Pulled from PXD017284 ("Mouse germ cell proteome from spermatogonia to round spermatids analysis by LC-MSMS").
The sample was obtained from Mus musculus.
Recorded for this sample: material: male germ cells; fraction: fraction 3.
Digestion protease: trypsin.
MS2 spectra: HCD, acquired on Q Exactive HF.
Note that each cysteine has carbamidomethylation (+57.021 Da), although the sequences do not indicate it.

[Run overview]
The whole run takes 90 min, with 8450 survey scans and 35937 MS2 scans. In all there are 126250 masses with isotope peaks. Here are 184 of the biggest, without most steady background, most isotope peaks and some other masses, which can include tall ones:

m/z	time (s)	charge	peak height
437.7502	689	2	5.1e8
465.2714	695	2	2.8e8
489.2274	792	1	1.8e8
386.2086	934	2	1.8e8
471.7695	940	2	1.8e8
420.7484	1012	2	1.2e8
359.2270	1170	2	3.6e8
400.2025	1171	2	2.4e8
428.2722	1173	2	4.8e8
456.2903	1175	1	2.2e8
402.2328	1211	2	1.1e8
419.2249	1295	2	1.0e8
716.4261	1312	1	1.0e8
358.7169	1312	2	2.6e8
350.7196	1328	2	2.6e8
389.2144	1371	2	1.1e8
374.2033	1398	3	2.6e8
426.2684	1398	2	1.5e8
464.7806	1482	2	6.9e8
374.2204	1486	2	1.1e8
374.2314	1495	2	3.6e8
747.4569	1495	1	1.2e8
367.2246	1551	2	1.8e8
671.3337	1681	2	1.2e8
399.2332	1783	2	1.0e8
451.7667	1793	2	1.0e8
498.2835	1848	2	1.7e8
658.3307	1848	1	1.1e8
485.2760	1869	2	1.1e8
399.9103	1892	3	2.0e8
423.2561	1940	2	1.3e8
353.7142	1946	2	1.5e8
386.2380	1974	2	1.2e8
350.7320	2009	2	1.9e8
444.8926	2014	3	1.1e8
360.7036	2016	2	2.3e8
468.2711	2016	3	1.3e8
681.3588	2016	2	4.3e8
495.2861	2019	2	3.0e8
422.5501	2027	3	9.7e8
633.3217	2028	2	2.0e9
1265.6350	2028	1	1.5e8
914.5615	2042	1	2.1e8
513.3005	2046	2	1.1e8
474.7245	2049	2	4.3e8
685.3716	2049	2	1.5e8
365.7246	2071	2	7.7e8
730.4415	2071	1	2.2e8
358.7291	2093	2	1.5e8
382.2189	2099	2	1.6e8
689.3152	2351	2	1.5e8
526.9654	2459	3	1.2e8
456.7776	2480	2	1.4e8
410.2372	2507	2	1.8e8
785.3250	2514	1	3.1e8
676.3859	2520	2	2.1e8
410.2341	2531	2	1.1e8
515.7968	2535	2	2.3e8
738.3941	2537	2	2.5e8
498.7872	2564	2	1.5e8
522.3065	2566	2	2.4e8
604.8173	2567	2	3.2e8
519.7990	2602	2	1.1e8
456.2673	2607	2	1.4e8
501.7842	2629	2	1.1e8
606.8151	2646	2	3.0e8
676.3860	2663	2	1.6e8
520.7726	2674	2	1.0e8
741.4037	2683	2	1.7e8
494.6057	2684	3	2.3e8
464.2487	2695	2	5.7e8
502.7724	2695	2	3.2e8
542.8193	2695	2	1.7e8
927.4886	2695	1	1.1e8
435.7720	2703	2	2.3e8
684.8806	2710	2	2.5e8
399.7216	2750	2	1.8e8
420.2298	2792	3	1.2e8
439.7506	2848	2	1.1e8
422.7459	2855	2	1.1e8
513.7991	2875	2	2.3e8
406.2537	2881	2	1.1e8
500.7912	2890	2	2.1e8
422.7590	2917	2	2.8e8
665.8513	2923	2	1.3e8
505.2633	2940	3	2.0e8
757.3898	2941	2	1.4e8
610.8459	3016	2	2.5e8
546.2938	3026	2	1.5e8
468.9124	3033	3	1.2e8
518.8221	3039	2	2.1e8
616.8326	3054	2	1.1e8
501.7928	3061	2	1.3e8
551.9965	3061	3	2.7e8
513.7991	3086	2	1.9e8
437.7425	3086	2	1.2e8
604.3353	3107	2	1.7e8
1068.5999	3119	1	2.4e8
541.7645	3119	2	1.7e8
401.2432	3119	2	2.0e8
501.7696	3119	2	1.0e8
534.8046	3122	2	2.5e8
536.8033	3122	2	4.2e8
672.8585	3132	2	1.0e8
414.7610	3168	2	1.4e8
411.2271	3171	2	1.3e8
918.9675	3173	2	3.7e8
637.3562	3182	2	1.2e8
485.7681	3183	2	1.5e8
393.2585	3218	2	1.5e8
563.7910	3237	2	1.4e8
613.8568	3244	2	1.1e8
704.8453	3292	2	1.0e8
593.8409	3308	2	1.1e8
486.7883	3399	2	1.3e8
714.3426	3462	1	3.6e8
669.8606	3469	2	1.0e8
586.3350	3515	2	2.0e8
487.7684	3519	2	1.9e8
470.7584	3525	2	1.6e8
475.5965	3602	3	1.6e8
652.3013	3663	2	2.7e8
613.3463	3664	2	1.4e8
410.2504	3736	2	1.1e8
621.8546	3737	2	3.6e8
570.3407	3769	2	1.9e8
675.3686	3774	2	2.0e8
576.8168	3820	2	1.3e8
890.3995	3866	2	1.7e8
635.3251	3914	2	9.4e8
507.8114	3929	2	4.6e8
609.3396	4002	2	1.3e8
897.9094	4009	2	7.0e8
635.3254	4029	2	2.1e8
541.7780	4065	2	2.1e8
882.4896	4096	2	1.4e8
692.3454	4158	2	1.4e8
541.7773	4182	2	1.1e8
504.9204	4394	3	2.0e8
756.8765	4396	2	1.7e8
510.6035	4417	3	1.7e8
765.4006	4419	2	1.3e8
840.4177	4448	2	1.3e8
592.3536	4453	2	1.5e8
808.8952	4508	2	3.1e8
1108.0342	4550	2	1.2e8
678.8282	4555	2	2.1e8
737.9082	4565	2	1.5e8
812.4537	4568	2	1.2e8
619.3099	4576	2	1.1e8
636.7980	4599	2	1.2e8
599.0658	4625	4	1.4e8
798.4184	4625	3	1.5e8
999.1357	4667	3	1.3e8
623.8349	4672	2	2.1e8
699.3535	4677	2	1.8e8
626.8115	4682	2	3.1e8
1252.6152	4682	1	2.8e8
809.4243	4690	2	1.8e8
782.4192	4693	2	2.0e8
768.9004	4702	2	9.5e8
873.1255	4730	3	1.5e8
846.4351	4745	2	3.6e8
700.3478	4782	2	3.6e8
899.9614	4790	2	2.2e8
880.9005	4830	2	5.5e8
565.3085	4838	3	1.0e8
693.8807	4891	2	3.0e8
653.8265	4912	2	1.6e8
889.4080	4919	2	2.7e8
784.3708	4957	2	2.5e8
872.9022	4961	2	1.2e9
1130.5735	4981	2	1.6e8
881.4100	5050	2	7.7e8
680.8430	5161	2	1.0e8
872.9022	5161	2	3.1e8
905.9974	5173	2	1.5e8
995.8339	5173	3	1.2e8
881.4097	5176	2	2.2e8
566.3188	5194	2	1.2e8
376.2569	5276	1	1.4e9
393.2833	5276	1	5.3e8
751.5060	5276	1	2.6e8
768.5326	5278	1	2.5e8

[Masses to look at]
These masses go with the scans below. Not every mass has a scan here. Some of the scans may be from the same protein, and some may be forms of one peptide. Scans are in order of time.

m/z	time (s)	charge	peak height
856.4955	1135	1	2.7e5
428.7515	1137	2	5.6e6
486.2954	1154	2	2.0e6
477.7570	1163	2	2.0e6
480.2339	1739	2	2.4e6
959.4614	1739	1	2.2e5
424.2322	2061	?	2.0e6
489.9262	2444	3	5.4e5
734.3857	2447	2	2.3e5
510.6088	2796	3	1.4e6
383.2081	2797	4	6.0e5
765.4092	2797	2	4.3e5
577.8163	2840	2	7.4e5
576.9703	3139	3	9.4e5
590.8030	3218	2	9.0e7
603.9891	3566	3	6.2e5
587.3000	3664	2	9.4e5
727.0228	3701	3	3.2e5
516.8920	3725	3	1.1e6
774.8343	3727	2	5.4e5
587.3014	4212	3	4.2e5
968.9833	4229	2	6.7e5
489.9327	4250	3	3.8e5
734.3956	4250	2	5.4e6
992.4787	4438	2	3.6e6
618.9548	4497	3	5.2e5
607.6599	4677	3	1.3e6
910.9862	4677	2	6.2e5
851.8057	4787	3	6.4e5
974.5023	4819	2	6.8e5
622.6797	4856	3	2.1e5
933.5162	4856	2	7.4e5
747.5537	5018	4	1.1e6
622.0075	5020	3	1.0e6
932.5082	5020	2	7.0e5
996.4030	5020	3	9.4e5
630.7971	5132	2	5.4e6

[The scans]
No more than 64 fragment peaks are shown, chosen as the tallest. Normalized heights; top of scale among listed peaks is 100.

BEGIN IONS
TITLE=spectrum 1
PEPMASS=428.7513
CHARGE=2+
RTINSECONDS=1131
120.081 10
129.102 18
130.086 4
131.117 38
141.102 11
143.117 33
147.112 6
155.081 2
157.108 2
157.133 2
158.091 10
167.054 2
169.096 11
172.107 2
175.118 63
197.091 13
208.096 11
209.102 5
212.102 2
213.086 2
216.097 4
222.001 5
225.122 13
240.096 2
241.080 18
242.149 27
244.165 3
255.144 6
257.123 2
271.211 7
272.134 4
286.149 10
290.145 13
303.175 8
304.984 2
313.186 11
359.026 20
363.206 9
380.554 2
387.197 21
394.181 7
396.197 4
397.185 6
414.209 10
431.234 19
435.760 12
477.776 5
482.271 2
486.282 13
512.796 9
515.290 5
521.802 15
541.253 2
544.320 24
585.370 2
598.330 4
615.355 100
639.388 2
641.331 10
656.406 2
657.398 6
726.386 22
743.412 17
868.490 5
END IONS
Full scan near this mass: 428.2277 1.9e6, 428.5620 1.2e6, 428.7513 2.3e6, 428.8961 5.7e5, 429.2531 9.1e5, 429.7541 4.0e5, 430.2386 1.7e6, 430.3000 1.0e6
Proposed sequence: LQAIQQR (99%)
Protein: Hypoxia-inducible factor 1-alpha inhibitor (Hif1an, Q8BLR9)
Explained peaks: y1-H2O (157.108), y1-NH3 (158.091), y1 (175.118), b2-NH3 (225.122), b2 (242.149), int. QQ (257.123), y2-NH3 (286.149), y2 (303.175), b3 (313.186), y3-NH3 (414.209), y3 (431.234), y4 (544.320), y5-NH3 (598.330), y5 (615.355), y6-NH3 (726.386), y6 (743.412)

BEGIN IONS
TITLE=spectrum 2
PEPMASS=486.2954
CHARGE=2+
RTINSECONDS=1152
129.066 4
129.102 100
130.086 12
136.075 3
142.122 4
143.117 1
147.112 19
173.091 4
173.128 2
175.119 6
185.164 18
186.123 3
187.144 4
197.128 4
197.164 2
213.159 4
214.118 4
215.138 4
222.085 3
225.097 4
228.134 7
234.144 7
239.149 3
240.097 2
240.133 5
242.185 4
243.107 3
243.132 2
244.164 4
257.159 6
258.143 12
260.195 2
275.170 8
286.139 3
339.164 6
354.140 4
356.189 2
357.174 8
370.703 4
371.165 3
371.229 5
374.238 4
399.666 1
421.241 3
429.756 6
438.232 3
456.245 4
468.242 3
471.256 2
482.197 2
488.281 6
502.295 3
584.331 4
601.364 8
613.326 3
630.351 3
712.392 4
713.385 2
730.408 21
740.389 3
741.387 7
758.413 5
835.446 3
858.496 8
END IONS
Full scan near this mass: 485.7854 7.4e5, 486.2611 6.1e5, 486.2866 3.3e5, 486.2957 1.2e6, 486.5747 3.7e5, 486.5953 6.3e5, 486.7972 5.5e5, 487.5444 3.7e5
Proposed sequence: IKEINVQK (99%)
Protein: Structural maintenance of chromosomes protein 5 (Smc5, Q8CG46)
Explained peaks: y1-H2O (129.102), y1-NH3 (130.086), y1 (147.112), b4-NH3²⁺ (234.144), b2 (242.185), y2-H2O (257.159), y2-NH3 (258.143), y2 (275.170), int. EIN-H2O (339.164), int. EIN (357.174), b3 (371.229), y3 (374.238), y7-NH3²⁺ (421.241), y7²⁺ (429.756), int. EINV (456.245), y4-NH3 (471.256), y4 (488.281), y5 (601.364), y6-H2O (712.392), y6-NH3 (713.385), y6 (730.408), y7 (858.496)

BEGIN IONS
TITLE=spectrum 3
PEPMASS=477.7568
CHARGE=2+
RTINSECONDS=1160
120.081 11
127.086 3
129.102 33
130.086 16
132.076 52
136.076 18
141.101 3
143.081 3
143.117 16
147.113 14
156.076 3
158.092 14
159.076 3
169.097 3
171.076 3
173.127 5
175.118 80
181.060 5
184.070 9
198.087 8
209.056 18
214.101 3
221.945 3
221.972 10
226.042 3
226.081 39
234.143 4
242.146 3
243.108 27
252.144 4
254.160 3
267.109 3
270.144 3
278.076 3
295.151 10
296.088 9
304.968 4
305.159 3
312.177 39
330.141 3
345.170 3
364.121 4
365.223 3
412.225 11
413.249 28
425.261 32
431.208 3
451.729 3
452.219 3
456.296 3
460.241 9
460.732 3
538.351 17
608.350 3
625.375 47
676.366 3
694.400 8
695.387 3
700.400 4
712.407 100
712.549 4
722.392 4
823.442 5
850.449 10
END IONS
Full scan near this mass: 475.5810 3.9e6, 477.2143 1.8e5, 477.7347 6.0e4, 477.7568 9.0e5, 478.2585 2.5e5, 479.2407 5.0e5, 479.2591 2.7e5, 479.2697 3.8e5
Proposed sequence: NQSSLLHR (99%)
Protein: Chromodomain-helicase-DNA-binding protein 1-like (Chd1l, Q9CXF7)
Explained peaks: y1-NH3 (158.092), y1 (175.118), b2-NH3 (226.081), b2 (243.108), y2-NH3 (295.151), y2 (312.177), b3 (330.141), y7-NH3²⁺ (412.225), y3 (425.261), y5-NH3 (608.350), y5 (625.375), y6-H2O (694.400), y6-NH3 (695.387), y6 (712.407), y7-NH3 (823.442)

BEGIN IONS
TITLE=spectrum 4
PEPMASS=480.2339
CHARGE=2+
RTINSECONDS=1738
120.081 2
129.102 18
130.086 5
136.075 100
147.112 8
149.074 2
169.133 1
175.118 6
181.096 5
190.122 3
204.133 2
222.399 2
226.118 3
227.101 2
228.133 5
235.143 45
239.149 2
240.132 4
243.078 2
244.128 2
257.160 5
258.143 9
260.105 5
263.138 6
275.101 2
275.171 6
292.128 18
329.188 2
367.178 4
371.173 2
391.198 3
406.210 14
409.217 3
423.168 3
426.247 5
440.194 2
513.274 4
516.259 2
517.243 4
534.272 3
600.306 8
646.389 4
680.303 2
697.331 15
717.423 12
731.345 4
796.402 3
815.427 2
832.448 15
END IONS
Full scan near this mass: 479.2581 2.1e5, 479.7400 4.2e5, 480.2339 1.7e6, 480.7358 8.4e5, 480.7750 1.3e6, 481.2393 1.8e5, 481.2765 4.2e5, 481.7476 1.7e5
Proposed sequence: YVYQMQK (99%)
Protein: Mis18-binding protein 1 (Mis18bp1, Q80WQ8)
Explained peaks: y1-H2O (129.102), y1-NH3 (130.086), Y immonium (136.075), y1 (147.112), a2 (235.143), y2-H2O (257.160), y2-NH3 (258.143), int. QM (260.105), b2 (263.138), y2 (275.171), int. YQ (292.128), int. VYQ (391.198), y3 (406.210), int. YQM (423.168), y4-H2O (516.259), y4-NH3 (517.243), y4 (534.272), y5-NH3 (680.303), y5 (697.331), y6 (796.402)

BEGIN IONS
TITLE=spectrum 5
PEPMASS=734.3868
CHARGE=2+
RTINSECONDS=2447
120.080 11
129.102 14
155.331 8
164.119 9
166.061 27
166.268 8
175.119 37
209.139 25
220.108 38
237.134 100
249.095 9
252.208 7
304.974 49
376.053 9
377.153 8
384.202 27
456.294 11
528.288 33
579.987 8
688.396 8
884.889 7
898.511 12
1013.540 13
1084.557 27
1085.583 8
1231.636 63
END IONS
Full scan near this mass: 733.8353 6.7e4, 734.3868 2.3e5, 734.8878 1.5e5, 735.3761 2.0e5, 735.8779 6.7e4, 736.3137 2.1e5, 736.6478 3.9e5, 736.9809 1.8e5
Proposed sequence: VHFAN[Deamidated]QSVQPLAR (98%)
Protein: Cilia- and flagella-associated protein 36 (Cfap36, Q8C6E0)
Explained peaks: F immonium (120.080), y1 (175.119), a2 (209.139), b2 (237.134), b3 (384.202), y4 (456.294), y8 (898.511), y9 (1013.540), y10 (1084.557), y11 (1231.636)

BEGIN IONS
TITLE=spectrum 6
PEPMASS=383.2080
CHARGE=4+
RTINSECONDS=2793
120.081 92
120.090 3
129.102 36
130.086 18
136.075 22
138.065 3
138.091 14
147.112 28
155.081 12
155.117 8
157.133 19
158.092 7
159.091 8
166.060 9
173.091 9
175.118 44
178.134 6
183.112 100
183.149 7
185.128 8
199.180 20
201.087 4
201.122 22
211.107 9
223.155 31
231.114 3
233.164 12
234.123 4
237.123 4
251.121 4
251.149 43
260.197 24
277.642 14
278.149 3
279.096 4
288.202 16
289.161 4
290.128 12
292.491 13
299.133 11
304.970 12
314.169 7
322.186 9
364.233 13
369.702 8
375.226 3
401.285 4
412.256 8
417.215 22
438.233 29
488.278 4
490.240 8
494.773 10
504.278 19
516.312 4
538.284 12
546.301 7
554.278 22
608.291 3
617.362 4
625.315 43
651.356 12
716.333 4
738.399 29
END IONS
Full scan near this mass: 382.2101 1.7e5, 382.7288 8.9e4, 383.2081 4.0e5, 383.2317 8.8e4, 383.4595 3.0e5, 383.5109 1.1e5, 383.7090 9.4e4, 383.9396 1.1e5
Proposed sequence: EVEALLHLAHQNR (99%)
Protein: Kinesin-like protein KIFC1 (Kifc1, Q9QWT9)
Explained peaks: y1-NH3 (158.092), y1 (175.118), a2 (201.122), b2-H2O (211.107), y4²⁺ (277.642), y2 (289.161), y7³⁺ (292.491), int. EAL (314.169), int. HLA (322.186), int. LLH (364.233), y6²⁺ (369.702), y3 (417.215), y7²⁺ (438.233), y8²⁺ (494.773), y4 (554.278), y5-NH3 (608.291), y5 (625.315), y11²⁺ (651.356), y6 (738.399)

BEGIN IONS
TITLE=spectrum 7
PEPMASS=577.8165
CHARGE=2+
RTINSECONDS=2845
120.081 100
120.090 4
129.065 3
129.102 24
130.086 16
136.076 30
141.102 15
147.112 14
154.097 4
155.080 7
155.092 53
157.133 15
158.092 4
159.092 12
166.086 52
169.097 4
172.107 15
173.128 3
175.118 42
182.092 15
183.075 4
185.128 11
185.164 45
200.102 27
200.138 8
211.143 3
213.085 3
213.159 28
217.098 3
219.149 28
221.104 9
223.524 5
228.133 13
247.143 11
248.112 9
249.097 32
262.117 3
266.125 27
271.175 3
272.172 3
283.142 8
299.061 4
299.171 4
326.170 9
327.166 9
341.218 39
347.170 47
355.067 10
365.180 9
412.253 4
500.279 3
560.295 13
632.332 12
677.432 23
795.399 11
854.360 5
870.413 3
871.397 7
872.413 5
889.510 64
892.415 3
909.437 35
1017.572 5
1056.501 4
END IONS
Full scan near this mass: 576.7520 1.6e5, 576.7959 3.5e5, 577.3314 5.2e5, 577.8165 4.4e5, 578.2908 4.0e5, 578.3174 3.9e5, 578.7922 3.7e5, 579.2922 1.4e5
Proposed sequence: HQPDLIYLR (70%)
Protein: Sodium bicarbonate cotransporter 3 (Slc4a7, Q8BTY2), if the peptide is right
Explained peaks: Y immonium (136.076), y1-NH3 (158.092), y1 (175.118), b2-H2O (248.112), b2-NH3 (249.097), b2 (266.125), y2-NH3 (271.175), int. PDL (326.170), y8-H2O²⁺ (500.279), y5 (677.432), y7 (889.510), y8 (1017.572)
Another precursor seems to contribute: VFNYNTLER (2+, m/z 578.29): b2 (247.143), y5 (632.332), y6 (795.399), y7 (909.437), y8 (1056.501)

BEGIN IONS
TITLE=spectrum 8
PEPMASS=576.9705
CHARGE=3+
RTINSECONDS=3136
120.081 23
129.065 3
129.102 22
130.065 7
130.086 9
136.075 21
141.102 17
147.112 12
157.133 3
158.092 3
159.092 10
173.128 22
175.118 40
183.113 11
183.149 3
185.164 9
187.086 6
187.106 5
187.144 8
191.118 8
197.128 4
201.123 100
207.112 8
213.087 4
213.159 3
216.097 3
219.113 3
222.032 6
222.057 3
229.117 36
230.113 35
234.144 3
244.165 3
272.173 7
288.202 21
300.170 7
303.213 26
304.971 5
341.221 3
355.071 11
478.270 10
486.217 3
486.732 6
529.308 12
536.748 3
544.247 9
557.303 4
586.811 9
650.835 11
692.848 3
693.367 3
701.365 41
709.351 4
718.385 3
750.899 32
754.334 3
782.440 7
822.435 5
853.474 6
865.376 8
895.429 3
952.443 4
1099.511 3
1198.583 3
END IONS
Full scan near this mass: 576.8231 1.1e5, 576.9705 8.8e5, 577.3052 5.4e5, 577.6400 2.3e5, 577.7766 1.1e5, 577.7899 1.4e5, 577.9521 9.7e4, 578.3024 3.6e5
Proposed sequence: DLVTQMINREPEKR (99%)
Protein: Phosphoinositide 3-kinase regulatory subunit 4 (Pik3r4, Q8VD65)
Explained peaks: y1-NH3 (158.092), y1 (175.118), int. LV-CO (185.164), a2 (201.123), int. LV (213.159), b2 (229.117), int. TQ (230.113), y2 (303.213), y4 (529.308), y9²⁺ (586.811), y10²⁺ (650.835), y11-NH3²⁺ (692.848), y11²⁺ (701.365), y12²⁺ (750.899)

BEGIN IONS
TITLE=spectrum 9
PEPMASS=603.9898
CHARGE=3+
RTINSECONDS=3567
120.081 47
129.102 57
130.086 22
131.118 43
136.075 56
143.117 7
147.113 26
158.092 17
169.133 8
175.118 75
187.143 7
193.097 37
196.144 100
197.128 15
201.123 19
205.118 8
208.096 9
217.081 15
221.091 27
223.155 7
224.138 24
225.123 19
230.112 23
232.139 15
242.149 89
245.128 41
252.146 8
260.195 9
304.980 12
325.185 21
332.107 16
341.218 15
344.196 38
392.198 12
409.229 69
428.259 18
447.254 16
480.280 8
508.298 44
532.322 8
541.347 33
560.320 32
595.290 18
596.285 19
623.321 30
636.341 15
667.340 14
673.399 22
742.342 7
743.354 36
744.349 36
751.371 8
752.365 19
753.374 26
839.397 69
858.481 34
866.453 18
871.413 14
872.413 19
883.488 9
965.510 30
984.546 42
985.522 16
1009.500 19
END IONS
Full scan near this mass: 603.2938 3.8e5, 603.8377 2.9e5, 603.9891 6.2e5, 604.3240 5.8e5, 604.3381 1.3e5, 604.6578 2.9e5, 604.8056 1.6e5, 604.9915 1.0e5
Proposed sequence: KGFQVLQGISEDVPHR (99%)
Protein: Integrator complex subunit 6 (Ints6, Q6PCM2)
Explained peaks: F immonium (120.081), y1-NH3 (158.092), y1 (175.118), y3²⁺ (205.118), int. SED (332.107), int. QVL (341.218), y3-NH3 (392.198), y3 (409.229), y4 (508.298), a5 (532.322), b5 (560.320), y5 (623.321), b6 (673.399), y6 (752.365), y7 (839.397), b8 (858.481), y9 (1009.500)

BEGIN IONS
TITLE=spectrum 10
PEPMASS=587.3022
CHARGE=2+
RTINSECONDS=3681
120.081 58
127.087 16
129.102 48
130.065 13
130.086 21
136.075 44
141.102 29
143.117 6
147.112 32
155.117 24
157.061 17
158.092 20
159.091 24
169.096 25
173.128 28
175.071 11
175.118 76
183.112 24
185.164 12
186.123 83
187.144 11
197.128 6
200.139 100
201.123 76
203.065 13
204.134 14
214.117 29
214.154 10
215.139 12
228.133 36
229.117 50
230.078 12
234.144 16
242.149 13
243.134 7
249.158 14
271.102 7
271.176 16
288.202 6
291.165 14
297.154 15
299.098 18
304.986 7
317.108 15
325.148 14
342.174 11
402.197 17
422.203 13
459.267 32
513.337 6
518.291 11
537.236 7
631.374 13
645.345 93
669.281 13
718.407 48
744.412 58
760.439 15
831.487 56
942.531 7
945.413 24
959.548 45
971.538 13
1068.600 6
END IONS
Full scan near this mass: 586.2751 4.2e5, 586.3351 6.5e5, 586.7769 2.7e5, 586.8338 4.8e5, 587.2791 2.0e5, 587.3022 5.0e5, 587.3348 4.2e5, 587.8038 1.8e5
Proposed sequence: SN[Deamidated]GGLVWGNIR (98%)
Protein: Mis18-binding protein 1 (Mis18bp1, Q80WQ8)
Explained peaks: y1-NH3 (158.092), W immonium (159.091), a2 (175.071), y1 (175.118), b2 (203.065), int. GGL (228.133), int. N[Deamidated]GG (230.078), y2-NH3 (271.176), y2 (288.202), b4-H2O (299.098), b4 (317.108), y4 (459.267), y5 (645.345), y6 (744.412), y9 (971.538)

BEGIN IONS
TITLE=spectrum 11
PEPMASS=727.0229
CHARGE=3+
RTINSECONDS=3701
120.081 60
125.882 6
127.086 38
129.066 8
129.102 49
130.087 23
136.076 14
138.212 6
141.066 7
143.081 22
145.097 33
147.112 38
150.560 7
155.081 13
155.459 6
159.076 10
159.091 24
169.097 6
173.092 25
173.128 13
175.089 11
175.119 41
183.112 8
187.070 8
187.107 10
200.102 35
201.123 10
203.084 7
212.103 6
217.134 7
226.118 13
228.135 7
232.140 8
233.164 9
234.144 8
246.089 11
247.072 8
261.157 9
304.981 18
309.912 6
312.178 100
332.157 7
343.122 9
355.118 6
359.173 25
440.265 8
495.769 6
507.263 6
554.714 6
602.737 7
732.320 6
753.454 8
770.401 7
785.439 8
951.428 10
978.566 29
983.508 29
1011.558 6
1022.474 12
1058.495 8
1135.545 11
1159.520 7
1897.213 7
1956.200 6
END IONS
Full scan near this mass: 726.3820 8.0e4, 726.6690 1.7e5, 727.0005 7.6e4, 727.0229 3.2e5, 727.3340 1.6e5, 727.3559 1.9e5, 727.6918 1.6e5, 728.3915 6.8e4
Proposed sequence: AAGAGNEAAALFLATSGAHAN[Deamidated]HR (75%)
Protein: Rabankyrin-5 (Ankfy1, Q810B6), if the peptide is right
Explained peaks: F immonium (120.081), b2 (143.081), y1 (175.119), b3 (200.102), y2 (312.178), y9 (951.428), y10 (1022.474), y11 (1135.545)

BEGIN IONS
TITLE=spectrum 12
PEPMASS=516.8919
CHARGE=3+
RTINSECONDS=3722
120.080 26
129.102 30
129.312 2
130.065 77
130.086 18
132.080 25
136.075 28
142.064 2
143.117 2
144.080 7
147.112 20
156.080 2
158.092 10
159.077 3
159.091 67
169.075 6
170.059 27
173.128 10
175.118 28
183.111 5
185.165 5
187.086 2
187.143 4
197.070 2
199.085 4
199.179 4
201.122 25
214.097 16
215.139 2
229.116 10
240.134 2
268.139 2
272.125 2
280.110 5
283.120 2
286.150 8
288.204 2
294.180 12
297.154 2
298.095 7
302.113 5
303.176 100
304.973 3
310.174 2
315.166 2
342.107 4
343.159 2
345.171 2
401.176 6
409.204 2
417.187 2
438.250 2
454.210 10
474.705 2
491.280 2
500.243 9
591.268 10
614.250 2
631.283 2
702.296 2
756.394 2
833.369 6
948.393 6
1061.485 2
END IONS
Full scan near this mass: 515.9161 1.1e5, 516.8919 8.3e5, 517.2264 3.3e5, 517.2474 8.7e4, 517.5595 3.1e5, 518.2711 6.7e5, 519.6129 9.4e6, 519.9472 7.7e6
Proposed sequence: WWDLDNQHCFK (98%)
Protein: WD repeat-containing protein 3 (Wdr3, Q8BHB4)
Explained peaks: F immonium (120.080), y1-H2O (129.102), y1-NH3 (130.086), y1 (147.112), W immonium (159.091), y2 (294.180), int. LDN (343.159), a2 (345.171), y6²⁺ (417.187), y3 (454.210), y7²⁺ (474.705), y4 (591.268), y5-NH3 (702.296), y6 (833.369), y7 (948.393), y8 (1061.485)

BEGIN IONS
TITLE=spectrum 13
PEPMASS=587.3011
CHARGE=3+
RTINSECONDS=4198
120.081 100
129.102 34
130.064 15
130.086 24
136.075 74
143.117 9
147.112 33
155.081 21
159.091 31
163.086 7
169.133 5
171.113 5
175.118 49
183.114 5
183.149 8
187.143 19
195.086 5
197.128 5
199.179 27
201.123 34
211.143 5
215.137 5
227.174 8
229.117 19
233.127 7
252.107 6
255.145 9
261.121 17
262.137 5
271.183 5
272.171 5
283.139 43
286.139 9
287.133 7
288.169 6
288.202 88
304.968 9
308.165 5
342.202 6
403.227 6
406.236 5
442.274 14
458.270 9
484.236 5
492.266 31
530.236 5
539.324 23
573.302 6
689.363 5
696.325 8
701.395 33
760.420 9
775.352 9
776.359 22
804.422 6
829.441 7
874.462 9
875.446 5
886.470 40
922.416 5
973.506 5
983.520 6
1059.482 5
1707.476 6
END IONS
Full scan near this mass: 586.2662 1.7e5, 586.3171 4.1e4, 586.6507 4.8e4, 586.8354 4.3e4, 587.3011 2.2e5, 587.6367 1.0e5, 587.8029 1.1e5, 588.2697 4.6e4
Proposed sequence: ITPYLLHFSN[Deamidated]DSVPR (90%)
Protein: Phosphoinositide 3-kinase regulatory subunit 4 (Pik3r4, Q8VD65)
Explained peaks: F immonium (120.081), Y immonium (136.075), y1 (175.118), a2 (187.143), b2-H2O (197.128), b2 (215.137), y2-NH3 (255.145), y2 (272.171), y4 (458.270), y9²⁺ (530.236), y5 (573.302), y7 (775.352), y8 (922.416), y9 (1059.482)

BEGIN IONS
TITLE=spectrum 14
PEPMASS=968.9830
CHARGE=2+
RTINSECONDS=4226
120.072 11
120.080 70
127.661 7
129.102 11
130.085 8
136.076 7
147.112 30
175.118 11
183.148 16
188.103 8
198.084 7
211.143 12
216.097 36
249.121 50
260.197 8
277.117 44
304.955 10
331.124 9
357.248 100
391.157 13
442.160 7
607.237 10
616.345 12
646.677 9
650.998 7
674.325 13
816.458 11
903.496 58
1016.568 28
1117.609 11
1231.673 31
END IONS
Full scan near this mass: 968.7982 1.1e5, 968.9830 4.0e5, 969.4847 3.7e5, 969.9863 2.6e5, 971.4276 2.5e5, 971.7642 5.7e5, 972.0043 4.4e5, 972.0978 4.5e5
Proposed sequence: FENTDVNTISSLCVPIK (99%)
Protein: Mis18-binding protein 1 (Mis18bp1, Q80WQ8)
Explained peaks: F immonium (120.080), y1-H2O (129.102), y1-NH3 (130.085), y1 (147.112), int. PI-CO (183.148), int. NT-CO (188.103), int. PI (211.143), int. NT (216.097), a2 (249.121), y2 (260.197), b2 (277.117), int. NTD (331.124), y3 (357.248), b3 (391.157), b5 (607.237), y5 (616.345), y7 (816.458), y8 (903.496), y9 (1016.568), y10 (1117.609), y11 (1231.673)

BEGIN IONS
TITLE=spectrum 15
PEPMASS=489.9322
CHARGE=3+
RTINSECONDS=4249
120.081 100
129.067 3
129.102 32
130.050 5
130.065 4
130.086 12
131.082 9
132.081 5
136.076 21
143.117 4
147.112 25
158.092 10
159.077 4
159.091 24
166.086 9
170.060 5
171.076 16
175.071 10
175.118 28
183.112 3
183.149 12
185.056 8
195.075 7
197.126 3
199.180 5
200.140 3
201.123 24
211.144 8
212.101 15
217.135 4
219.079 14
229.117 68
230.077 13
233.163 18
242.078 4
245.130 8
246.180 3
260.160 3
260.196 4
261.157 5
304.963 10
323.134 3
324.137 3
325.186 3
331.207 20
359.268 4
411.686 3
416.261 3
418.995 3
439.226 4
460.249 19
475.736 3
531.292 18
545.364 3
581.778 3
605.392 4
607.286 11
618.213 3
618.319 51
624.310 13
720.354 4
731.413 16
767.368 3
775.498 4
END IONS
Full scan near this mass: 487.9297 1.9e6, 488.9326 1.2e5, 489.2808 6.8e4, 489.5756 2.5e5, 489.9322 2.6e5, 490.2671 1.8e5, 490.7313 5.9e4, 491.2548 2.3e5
Proposed sequence: NPNLQGLLSAEGVR (99%)
Protein: Protein misato homolog 1 (Msto1, Q2YDW2)
Explained peaks: y1-NH3 (158.092), y1 (175.118), b2-NH3 (195.075), b2 (212.101), int. PNL (325.186), y3 (331.207), b4 (439.226), y4 (460.249), y5 (531.292), b6-NH3 (607.286), y6 (618.319), b6 (624.310), b7-NH3 (720.354), y7 (731.413)

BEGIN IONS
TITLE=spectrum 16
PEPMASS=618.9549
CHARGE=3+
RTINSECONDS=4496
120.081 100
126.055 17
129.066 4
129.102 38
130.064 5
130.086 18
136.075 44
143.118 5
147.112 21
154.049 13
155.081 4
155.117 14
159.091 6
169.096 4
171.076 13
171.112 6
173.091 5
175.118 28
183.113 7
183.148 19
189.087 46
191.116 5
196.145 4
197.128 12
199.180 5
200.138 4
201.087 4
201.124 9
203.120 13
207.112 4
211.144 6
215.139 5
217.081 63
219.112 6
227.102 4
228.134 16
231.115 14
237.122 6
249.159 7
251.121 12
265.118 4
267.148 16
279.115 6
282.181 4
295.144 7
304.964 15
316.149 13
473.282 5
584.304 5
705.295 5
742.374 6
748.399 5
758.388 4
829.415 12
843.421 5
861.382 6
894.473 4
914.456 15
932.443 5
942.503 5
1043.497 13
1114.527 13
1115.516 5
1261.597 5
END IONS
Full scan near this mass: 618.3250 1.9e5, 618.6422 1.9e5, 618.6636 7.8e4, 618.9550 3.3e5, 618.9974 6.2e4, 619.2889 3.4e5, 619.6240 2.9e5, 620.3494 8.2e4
Proposed sequence: SEVMFFAEATSHLEEK (99%)
Protein: WD repeat-containing protein 3 (Wdr3, Q8BHB4)
Explained peaks: F immonium (120.081), y1-H2O (129.102), y1-NH3 (130.086), y1 (147.112), a2 (189.087), b2 (217.081), b3 (316.149), y6 (742.374), y7 (843.421), y8 (914.456), y9 (1043.497), y10 (1114.527), y11 (1261.597)

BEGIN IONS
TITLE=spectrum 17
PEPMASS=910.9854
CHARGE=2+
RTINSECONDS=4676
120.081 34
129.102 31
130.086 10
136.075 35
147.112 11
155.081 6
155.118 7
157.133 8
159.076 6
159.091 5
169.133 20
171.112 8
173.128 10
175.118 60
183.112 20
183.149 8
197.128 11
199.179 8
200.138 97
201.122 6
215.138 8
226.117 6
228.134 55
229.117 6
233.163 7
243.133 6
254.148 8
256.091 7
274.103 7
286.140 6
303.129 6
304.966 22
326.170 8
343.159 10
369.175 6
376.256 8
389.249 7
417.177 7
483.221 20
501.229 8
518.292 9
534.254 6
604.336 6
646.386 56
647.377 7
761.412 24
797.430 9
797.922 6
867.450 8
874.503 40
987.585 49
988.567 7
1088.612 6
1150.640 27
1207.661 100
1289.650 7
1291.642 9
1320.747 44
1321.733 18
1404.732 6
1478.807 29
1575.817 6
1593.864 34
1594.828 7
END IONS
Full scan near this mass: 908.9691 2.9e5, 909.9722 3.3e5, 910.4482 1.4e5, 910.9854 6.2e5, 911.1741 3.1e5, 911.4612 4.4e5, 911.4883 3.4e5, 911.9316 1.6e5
Proposed sequence: NLDGTLGYLLDKETLR (99%)
Protein: Protein zer-1 homolog (Zer1, Q80ZJ6)
Explained peaks: Y immonium (136.075), int. GT (159.076), int. LG (171.112), y1 (175.118), int. TL-H2O (197.128), a2 (200.138), int. LD-CO (201.122), int. TL (215.138), b2 (228.134), int. LD (229.117), int. DGT-H2O (256.091), int. DGT (274.103), int. LDG (286.140), b3 (343.159), y3 (389.249), b5-H2O (483.221), b5 (501.229), y4 (518.292), y10²⁺ (604.336), y5 (646.386), y6 (761.412), y14²⁺ (797.430), y7 (874.503), y8 (987.585), y9 (1150.640), y10 (1207.661), y11 (1320.747), y13 (1478.807), y14-H2O (1575.817)

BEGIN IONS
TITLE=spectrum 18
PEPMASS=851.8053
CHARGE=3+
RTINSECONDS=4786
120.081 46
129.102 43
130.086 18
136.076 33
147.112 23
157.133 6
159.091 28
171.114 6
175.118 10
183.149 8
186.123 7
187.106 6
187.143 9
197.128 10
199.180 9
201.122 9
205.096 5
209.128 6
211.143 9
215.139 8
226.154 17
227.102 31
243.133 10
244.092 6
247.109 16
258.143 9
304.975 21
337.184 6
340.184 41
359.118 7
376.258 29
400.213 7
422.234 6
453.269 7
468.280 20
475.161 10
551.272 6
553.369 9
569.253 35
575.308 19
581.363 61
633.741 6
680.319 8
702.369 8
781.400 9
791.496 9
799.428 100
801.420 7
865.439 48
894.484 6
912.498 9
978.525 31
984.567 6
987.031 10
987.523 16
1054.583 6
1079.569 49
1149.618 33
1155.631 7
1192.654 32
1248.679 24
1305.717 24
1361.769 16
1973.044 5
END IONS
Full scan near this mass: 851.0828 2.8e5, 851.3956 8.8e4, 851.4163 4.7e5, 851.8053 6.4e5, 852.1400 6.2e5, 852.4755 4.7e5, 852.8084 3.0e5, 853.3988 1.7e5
Proposed sequence: KPEIIPLNEDVLLTLGKEEFQK (99%)
Protein: Centromere protein K (Cenpk, Q9ESN5)
Explained peaks: F immonium (120.081), y1-H2O (129.102), y1-NH3 (130.086), y1 (147.112), int. LG (171.114), int. IP-CO (183.149), int. GK (186.123), int. LT-CO (187.143), int. LT-H2O (197.128), b2-NH3 (209.128), int. IP (211.143), int. LT (215.139), b2 (226.154), int. PE (227.102), int. EI (243.133), int. NE (244.092), y2-NH3 (258.143), b3-H2O (337.184), int. PEI (340.184), int. NED (359.118), y3 (422.234), b8²⁺ (453.269), b4 (468.280), y4 (551.272), a5 (553.369), int. PLNED (569.253), b10²⁺ (575.308), b5 (581.363), y5 (680.319), b7 (791.496), y7 (865.439), y8 (978.525), y17²⁺ (987.031), y9 (1079.569), b10 (1149.618), y20-H2O²⁺ (1155.631), y10 (1192.654), b11 (1248.679), y11 (1305.717), b12 (1361.769), y17 (1973.044)

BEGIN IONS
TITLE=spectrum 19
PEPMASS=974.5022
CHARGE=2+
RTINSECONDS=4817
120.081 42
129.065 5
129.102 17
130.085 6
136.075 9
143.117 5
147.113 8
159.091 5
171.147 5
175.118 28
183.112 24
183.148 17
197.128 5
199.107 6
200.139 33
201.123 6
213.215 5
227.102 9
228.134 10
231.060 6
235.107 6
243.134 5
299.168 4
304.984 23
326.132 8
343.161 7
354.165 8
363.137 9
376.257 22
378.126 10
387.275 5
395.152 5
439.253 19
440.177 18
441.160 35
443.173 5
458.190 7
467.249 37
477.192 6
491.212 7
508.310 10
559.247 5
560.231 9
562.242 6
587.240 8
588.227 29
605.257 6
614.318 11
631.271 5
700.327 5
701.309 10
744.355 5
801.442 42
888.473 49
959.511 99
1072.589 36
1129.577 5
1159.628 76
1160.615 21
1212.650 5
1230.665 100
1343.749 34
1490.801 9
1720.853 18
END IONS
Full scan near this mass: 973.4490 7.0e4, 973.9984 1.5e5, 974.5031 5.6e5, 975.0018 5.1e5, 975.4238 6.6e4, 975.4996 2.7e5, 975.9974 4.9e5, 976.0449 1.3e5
Proposed sequence: QVDDFLASIASPSTEVLR (99%)
Protein: Inositol hexakisphosphate and diphosphoinositol-pentakisphosphate kinase 2 (Ppip5k2, Q6ZQB6)
Explained peaks: F immonium (120.081), y1 (175.118), int. SI-H2O (183.112), a2 (200.139), int. SI (201.123), b2 (228.134), int. DD (231.060), b3-NH3 (326.132), b3 (343.161), int. DDF (378.126), y3 (387.275), b4-H2O (440.177), b4-NH3 (441.160), b4 (458.190), int. DDFL (491.212), b5-H2O (587.240), b5-NH3 (588.227), b5 (605.257), b6-H2O (700.327), b6-NH3 (701.309), y7 (801.442), y8 (888.473), y9 (959.511), y10 (1072.589), y11 (1159.628), y12-H2O (1212.650), y12 (1230.665), y13 (1343.749), y14 (1490.801), y16 (1720.853)

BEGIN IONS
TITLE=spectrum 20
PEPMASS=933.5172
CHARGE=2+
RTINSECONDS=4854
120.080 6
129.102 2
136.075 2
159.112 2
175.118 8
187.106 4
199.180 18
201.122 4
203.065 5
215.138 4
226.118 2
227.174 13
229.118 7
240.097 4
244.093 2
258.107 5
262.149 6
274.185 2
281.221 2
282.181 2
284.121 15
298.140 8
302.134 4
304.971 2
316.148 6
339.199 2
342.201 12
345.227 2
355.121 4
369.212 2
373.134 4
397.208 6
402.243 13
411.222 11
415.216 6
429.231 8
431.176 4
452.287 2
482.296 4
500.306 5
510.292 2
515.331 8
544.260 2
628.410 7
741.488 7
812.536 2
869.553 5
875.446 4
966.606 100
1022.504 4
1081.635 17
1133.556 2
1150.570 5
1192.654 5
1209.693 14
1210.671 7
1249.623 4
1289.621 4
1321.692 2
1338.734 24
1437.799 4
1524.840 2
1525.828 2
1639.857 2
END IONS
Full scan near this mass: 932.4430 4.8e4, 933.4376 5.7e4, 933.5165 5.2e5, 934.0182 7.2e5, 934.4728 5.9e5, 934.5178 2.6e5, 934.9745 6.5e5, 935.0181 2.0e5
Proposed sequence: LLDSVEQDPGALLLGAVR (99%)
Protein: Vacuolar fusion protein MON1 homolog B (Mon1b, Q8BMQ8)
Explained peaks: int. SV-CO (159.112), y1 (175.118), int. SV (187.106), a2 (199.180), int. LD-CO (201.122), int. DS (203.065), int. PGA (226.118), b2 (227.174), int. LD (229.118), int. EQ-H2O (240.097), int. QD (244.093), int. EQ (258.107), y2 (274.185), int. DSV-H2O (284.121), int. LDS-H2O (298.140), int. DSV (302.134), int. LDS (316.148), int. PGAL (339.199), b3 (342.201), y3 (345.227), int. EQD-H2O (355.121), int. EQD (373.134), y4 (402.243), b4-H2O (411.222), int. LDSV (415.216), b4 (429.231), int. DSVE (431.176), int. PGALL (452.287), b5-H2O (510.292), y5 (515.331), y6 (628.410), y7 (741.488), y8 (812.536), y9 (869.553), y10 (966.606), y11 (1081.635), y12-NH3 (1192.654), y12 (1209.693), y13-NH3 (1321.692), y13 (1338.734), y14 (1437.799), y15 (1524.840), y16 (1639.857)

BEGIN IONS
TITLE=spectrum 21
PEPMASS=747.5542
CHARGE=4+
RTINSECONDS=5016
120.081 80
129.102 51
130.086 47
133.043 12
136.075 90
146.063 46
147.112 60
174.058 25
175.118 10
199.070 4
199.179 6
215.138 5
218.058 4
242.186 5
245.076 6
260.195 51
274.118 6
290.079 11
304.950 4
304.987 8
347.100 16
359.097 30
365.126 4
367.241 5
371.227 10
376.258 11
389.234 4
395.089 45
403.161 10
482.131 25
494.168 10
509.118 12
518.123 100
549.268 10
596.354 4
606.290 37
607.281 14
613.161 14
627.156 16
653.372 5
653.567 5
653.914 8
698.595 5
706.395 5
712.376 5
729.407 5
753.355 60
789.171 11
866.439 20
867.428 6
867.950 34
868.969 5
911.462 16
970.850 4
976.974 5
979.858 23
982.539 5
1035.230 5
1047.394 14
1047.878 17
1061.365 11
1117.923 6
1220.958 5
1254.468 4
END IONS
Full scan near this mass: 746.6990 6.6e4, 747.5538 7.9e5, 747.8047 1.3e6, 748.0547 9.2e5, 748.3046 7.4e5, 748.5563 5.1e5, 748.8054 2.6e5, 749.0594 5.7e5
Proposed sequence: MEDS[Phospho]MDMDMSPLRPQNYLFGCELK (85%)
Protein: Nucleophosmin (Npm1, Q61937)
Explained peaks: F immonium (120.081), y1-H2O (129.102), y1-NH3 (130.086), C(cam) immonium (133.043), Y immonium (136.075), y1 (147.112), int. GC (218.058), y2-H2O (242.186), int. ED (245.076), y2 (260.195), int. CE (290.079), int. GCE (347.100), int. FGC (365.126), int. PLR (367.241), y3-H2O (371.227), y3 (389.234), int. CEL (403.161), int. FGCE (494.168), y4 (549.268), y5 (606.290), int. PLRPQN (706.395), y6 (753.355), b6 (789.171), y7 (866.439), y14²⁺ (867.950), y15²⁺ (911.462), b16-H2O²⁺ (970.850), y16²⁺ (976.974), b16²⁺ (979.858), b8 (1035.230), b17²⁺ (1061.365), b18²⁺ (1117.923)

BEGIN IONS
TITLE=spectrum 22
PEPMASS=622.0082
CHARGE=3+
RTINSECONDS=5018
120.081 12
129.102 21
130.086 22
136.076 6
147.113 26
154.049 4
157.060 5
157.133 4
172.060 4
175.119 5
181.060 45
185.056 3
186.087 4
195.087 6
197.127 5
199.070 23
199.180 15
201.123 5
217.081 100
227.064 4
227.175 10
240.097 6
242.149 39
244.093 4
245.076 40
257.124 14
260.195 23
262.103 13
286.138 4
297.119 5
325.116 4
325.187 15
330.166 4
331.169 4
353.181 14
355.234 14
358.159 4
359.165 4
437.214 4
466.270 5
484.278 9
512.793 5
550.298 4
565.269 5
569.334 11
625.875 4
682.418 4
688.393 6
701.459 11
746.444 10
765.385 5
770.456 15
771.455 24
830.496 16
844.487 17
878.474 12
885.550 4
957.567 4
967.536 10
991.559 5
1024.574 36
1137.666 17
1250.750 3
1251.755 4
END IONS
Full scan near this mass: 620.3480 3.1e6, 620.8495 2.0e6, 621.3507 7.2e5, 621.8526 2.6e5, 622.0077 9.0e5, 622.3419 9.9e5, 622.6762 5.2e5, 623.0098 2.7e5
Proposed sequence: DEQGALLLGHELQSLLK (99%)
Protein: High mobility group protein 2-like 1 (Hmgxb4, Q80Y32)
Explained peaks: y1-H2O (129.102), y1-NH3 (130.086), y1 (147.113), int. QG (186.087), int. GH (195.087), int. LL-CO (199.180), int. SL (201.123), a2 (217.081), b2-H2O (227.064), int. LL (227.175), int. LQ (242.149), b2 (245.076), int. QGA (257.124), y2 (260.195), int. GALL (355.234), int. LGHE (437.214), y8²⁺ (484.278), y9²⁺ (512.793), y10²⁺ (569.334), y11²⁺ (625.875), y12²⁺ (682.418), y6 (701.459), y14²⁺ (746.444), y7 (830.496), y9 (1024.574), y10 (1137.666), y11 (1250.750), y11 isotope (1251.755)

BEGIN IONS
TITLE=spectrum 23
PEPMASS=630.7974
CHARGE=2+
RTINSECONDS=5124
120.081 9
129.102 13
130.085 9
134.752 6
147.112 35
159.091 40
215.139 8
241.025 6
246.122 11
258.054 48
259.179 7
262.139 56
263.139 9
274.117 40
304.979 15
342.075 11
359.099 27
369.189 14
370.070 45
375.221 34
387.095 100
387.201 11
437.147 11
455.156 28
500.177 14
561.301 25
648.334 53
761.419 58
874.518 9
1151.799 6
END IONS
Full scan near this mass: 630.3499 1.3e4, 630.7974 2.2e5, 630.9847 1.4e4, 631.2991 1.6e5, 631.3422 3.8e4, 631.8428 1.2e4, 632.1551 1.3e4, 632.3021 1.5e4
Proposed sequence: not identified

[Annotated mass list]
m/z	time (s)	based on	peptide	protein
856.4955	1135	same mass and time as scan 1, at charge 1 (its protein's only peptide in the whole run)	LQAIQQR	Hif1an (rests on one peptide)
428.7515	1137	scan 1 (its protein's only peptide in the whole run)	LQAIQQR	Hif1an (rests on one peptide)
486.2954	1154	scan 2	IKEINVQK	Smc5
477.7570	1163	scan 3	NQSSLLHR	Chd1l
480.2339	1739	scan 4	YVYQMQK	Mis18bp1
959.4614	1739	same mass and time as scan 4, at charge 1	YVYQMQK	Mis18bp1
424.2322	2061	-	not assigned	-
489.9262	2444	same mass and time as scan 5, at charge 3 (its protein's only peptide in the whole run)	VHFAN[Deamidated]QSVQPLAR	Cfap36 (rests on one peptide)
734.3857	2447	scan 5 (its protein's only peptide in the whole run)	VHFAN[Deamidated]QSVQPLAR	Cfap36 (rests on one peptide)
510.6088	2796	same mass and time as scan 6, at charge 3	EVEALLHLAHQNR	Kifc1
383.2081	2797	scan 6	EVEALLHLAHQNR	Kifc1
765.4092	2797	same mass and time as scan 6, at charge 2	EVEALLHLAHQNR	Kifc1
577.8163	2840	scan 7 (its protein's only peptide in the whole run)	HQPDLIYLR (uncertain)	Slc4a7, if the peptide is right (rests on one peptide)
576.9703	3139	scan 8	DLVTQMINREPEKR	Pik3r4
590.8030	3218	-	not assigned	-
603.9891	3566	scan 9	KGFQVLQGISEDVPHR	Ints6
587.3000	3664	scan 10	SN[Deamidated]GGLVWGNIR	Mis18bp1
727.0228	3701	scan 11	AAGAGNEAAALFLATSGAHAN[Deamidated]HR (uncertain)	Ankfy1, if the peptide is right
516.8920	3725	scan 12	WWDLDNQHCFK	Wdr3
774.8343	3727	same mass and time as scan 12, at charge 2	WWDLDNQHCFK	Wdr3
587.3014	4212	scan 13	ITPYLLHFSN[Deamidated]DSVPR	Pik3r4
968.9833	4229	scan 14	FENTDVNTISSLCVPIK	Mis18bp1
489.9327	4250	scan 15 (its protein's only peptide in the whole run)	NPNLQGLLSAEGVR	Msto1 (rests on one peptide)
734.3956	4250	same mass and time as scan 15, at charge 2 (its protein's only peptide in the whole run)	NPNLQGLLSAEGVR	Msto1 (rests on one peptide)
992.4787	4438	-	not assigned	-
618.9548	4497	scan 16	SEVMFFAEATSHLEEK	Wdr3
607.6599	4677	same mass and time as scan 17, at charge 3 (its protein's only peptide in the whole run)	NLDGTLGYLLDKETLR	Zer1 (rests on one peptide)
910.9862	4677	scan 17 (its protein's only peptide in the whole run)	NLDGTLGYLLDKETLR	Zer1 (rests on one peptide)
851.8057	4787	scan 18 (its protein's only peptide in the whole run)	KPEIIPLNEDVLLTLGKEEFQK	Cenpk (rests on one peptide)
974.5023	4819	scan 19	QVDDFLASIASPSTEVLR	Ppip5k2
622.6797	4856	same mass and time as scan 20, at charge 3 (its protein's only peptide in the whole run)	LLDSVEQDPGALLLGAVR	Mon1b (rests on one peptide)
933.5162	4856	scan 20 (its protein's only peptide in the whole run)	LLDSVEQDPGALLLGAVR	Mon1b (rests on one peptide)
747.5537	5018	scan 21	MEDS[Phospho]MDMDMSPLRPQNYLFGCELK	Npm1
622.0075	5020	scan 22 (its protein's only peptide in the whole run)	DEQGALLLGHELQSLLK	Hmgxb4 (rests on one peptide)
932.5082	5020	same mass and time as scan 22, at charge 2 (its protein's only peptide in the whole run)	DEQGALLLGHELQSLLK	Hmgxb4 (rests on one peptide)
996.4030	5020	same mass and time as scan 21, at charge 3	MEDS[Phospho]MDMDMSPLRPQNYLFGCELK	Npm1
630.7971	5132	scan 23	not assigned	-

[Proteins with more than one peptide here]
- Scans 4, 10 and 14: 3 peptides of Mis18-binding protein 1 (Mis18bp1, Q80WQ8). These scans cover residues 239-255, 922-928 and 936-946 of its 998 residues.
- Scans 8 and 13: 2 peptides of Phosphoinositide 3-kinase regulatory subunit 4 (Pik3r4, Q8VD65). These scans cover residues 288-301 and 418-432 of its 1358 residues.
- Scans 12 and 16: 2 peptides of WD repeat-containing protein 3 (Wdr3, Q8BHB4). These scans cover residues 175-185 and 912-927 of its 942 residues.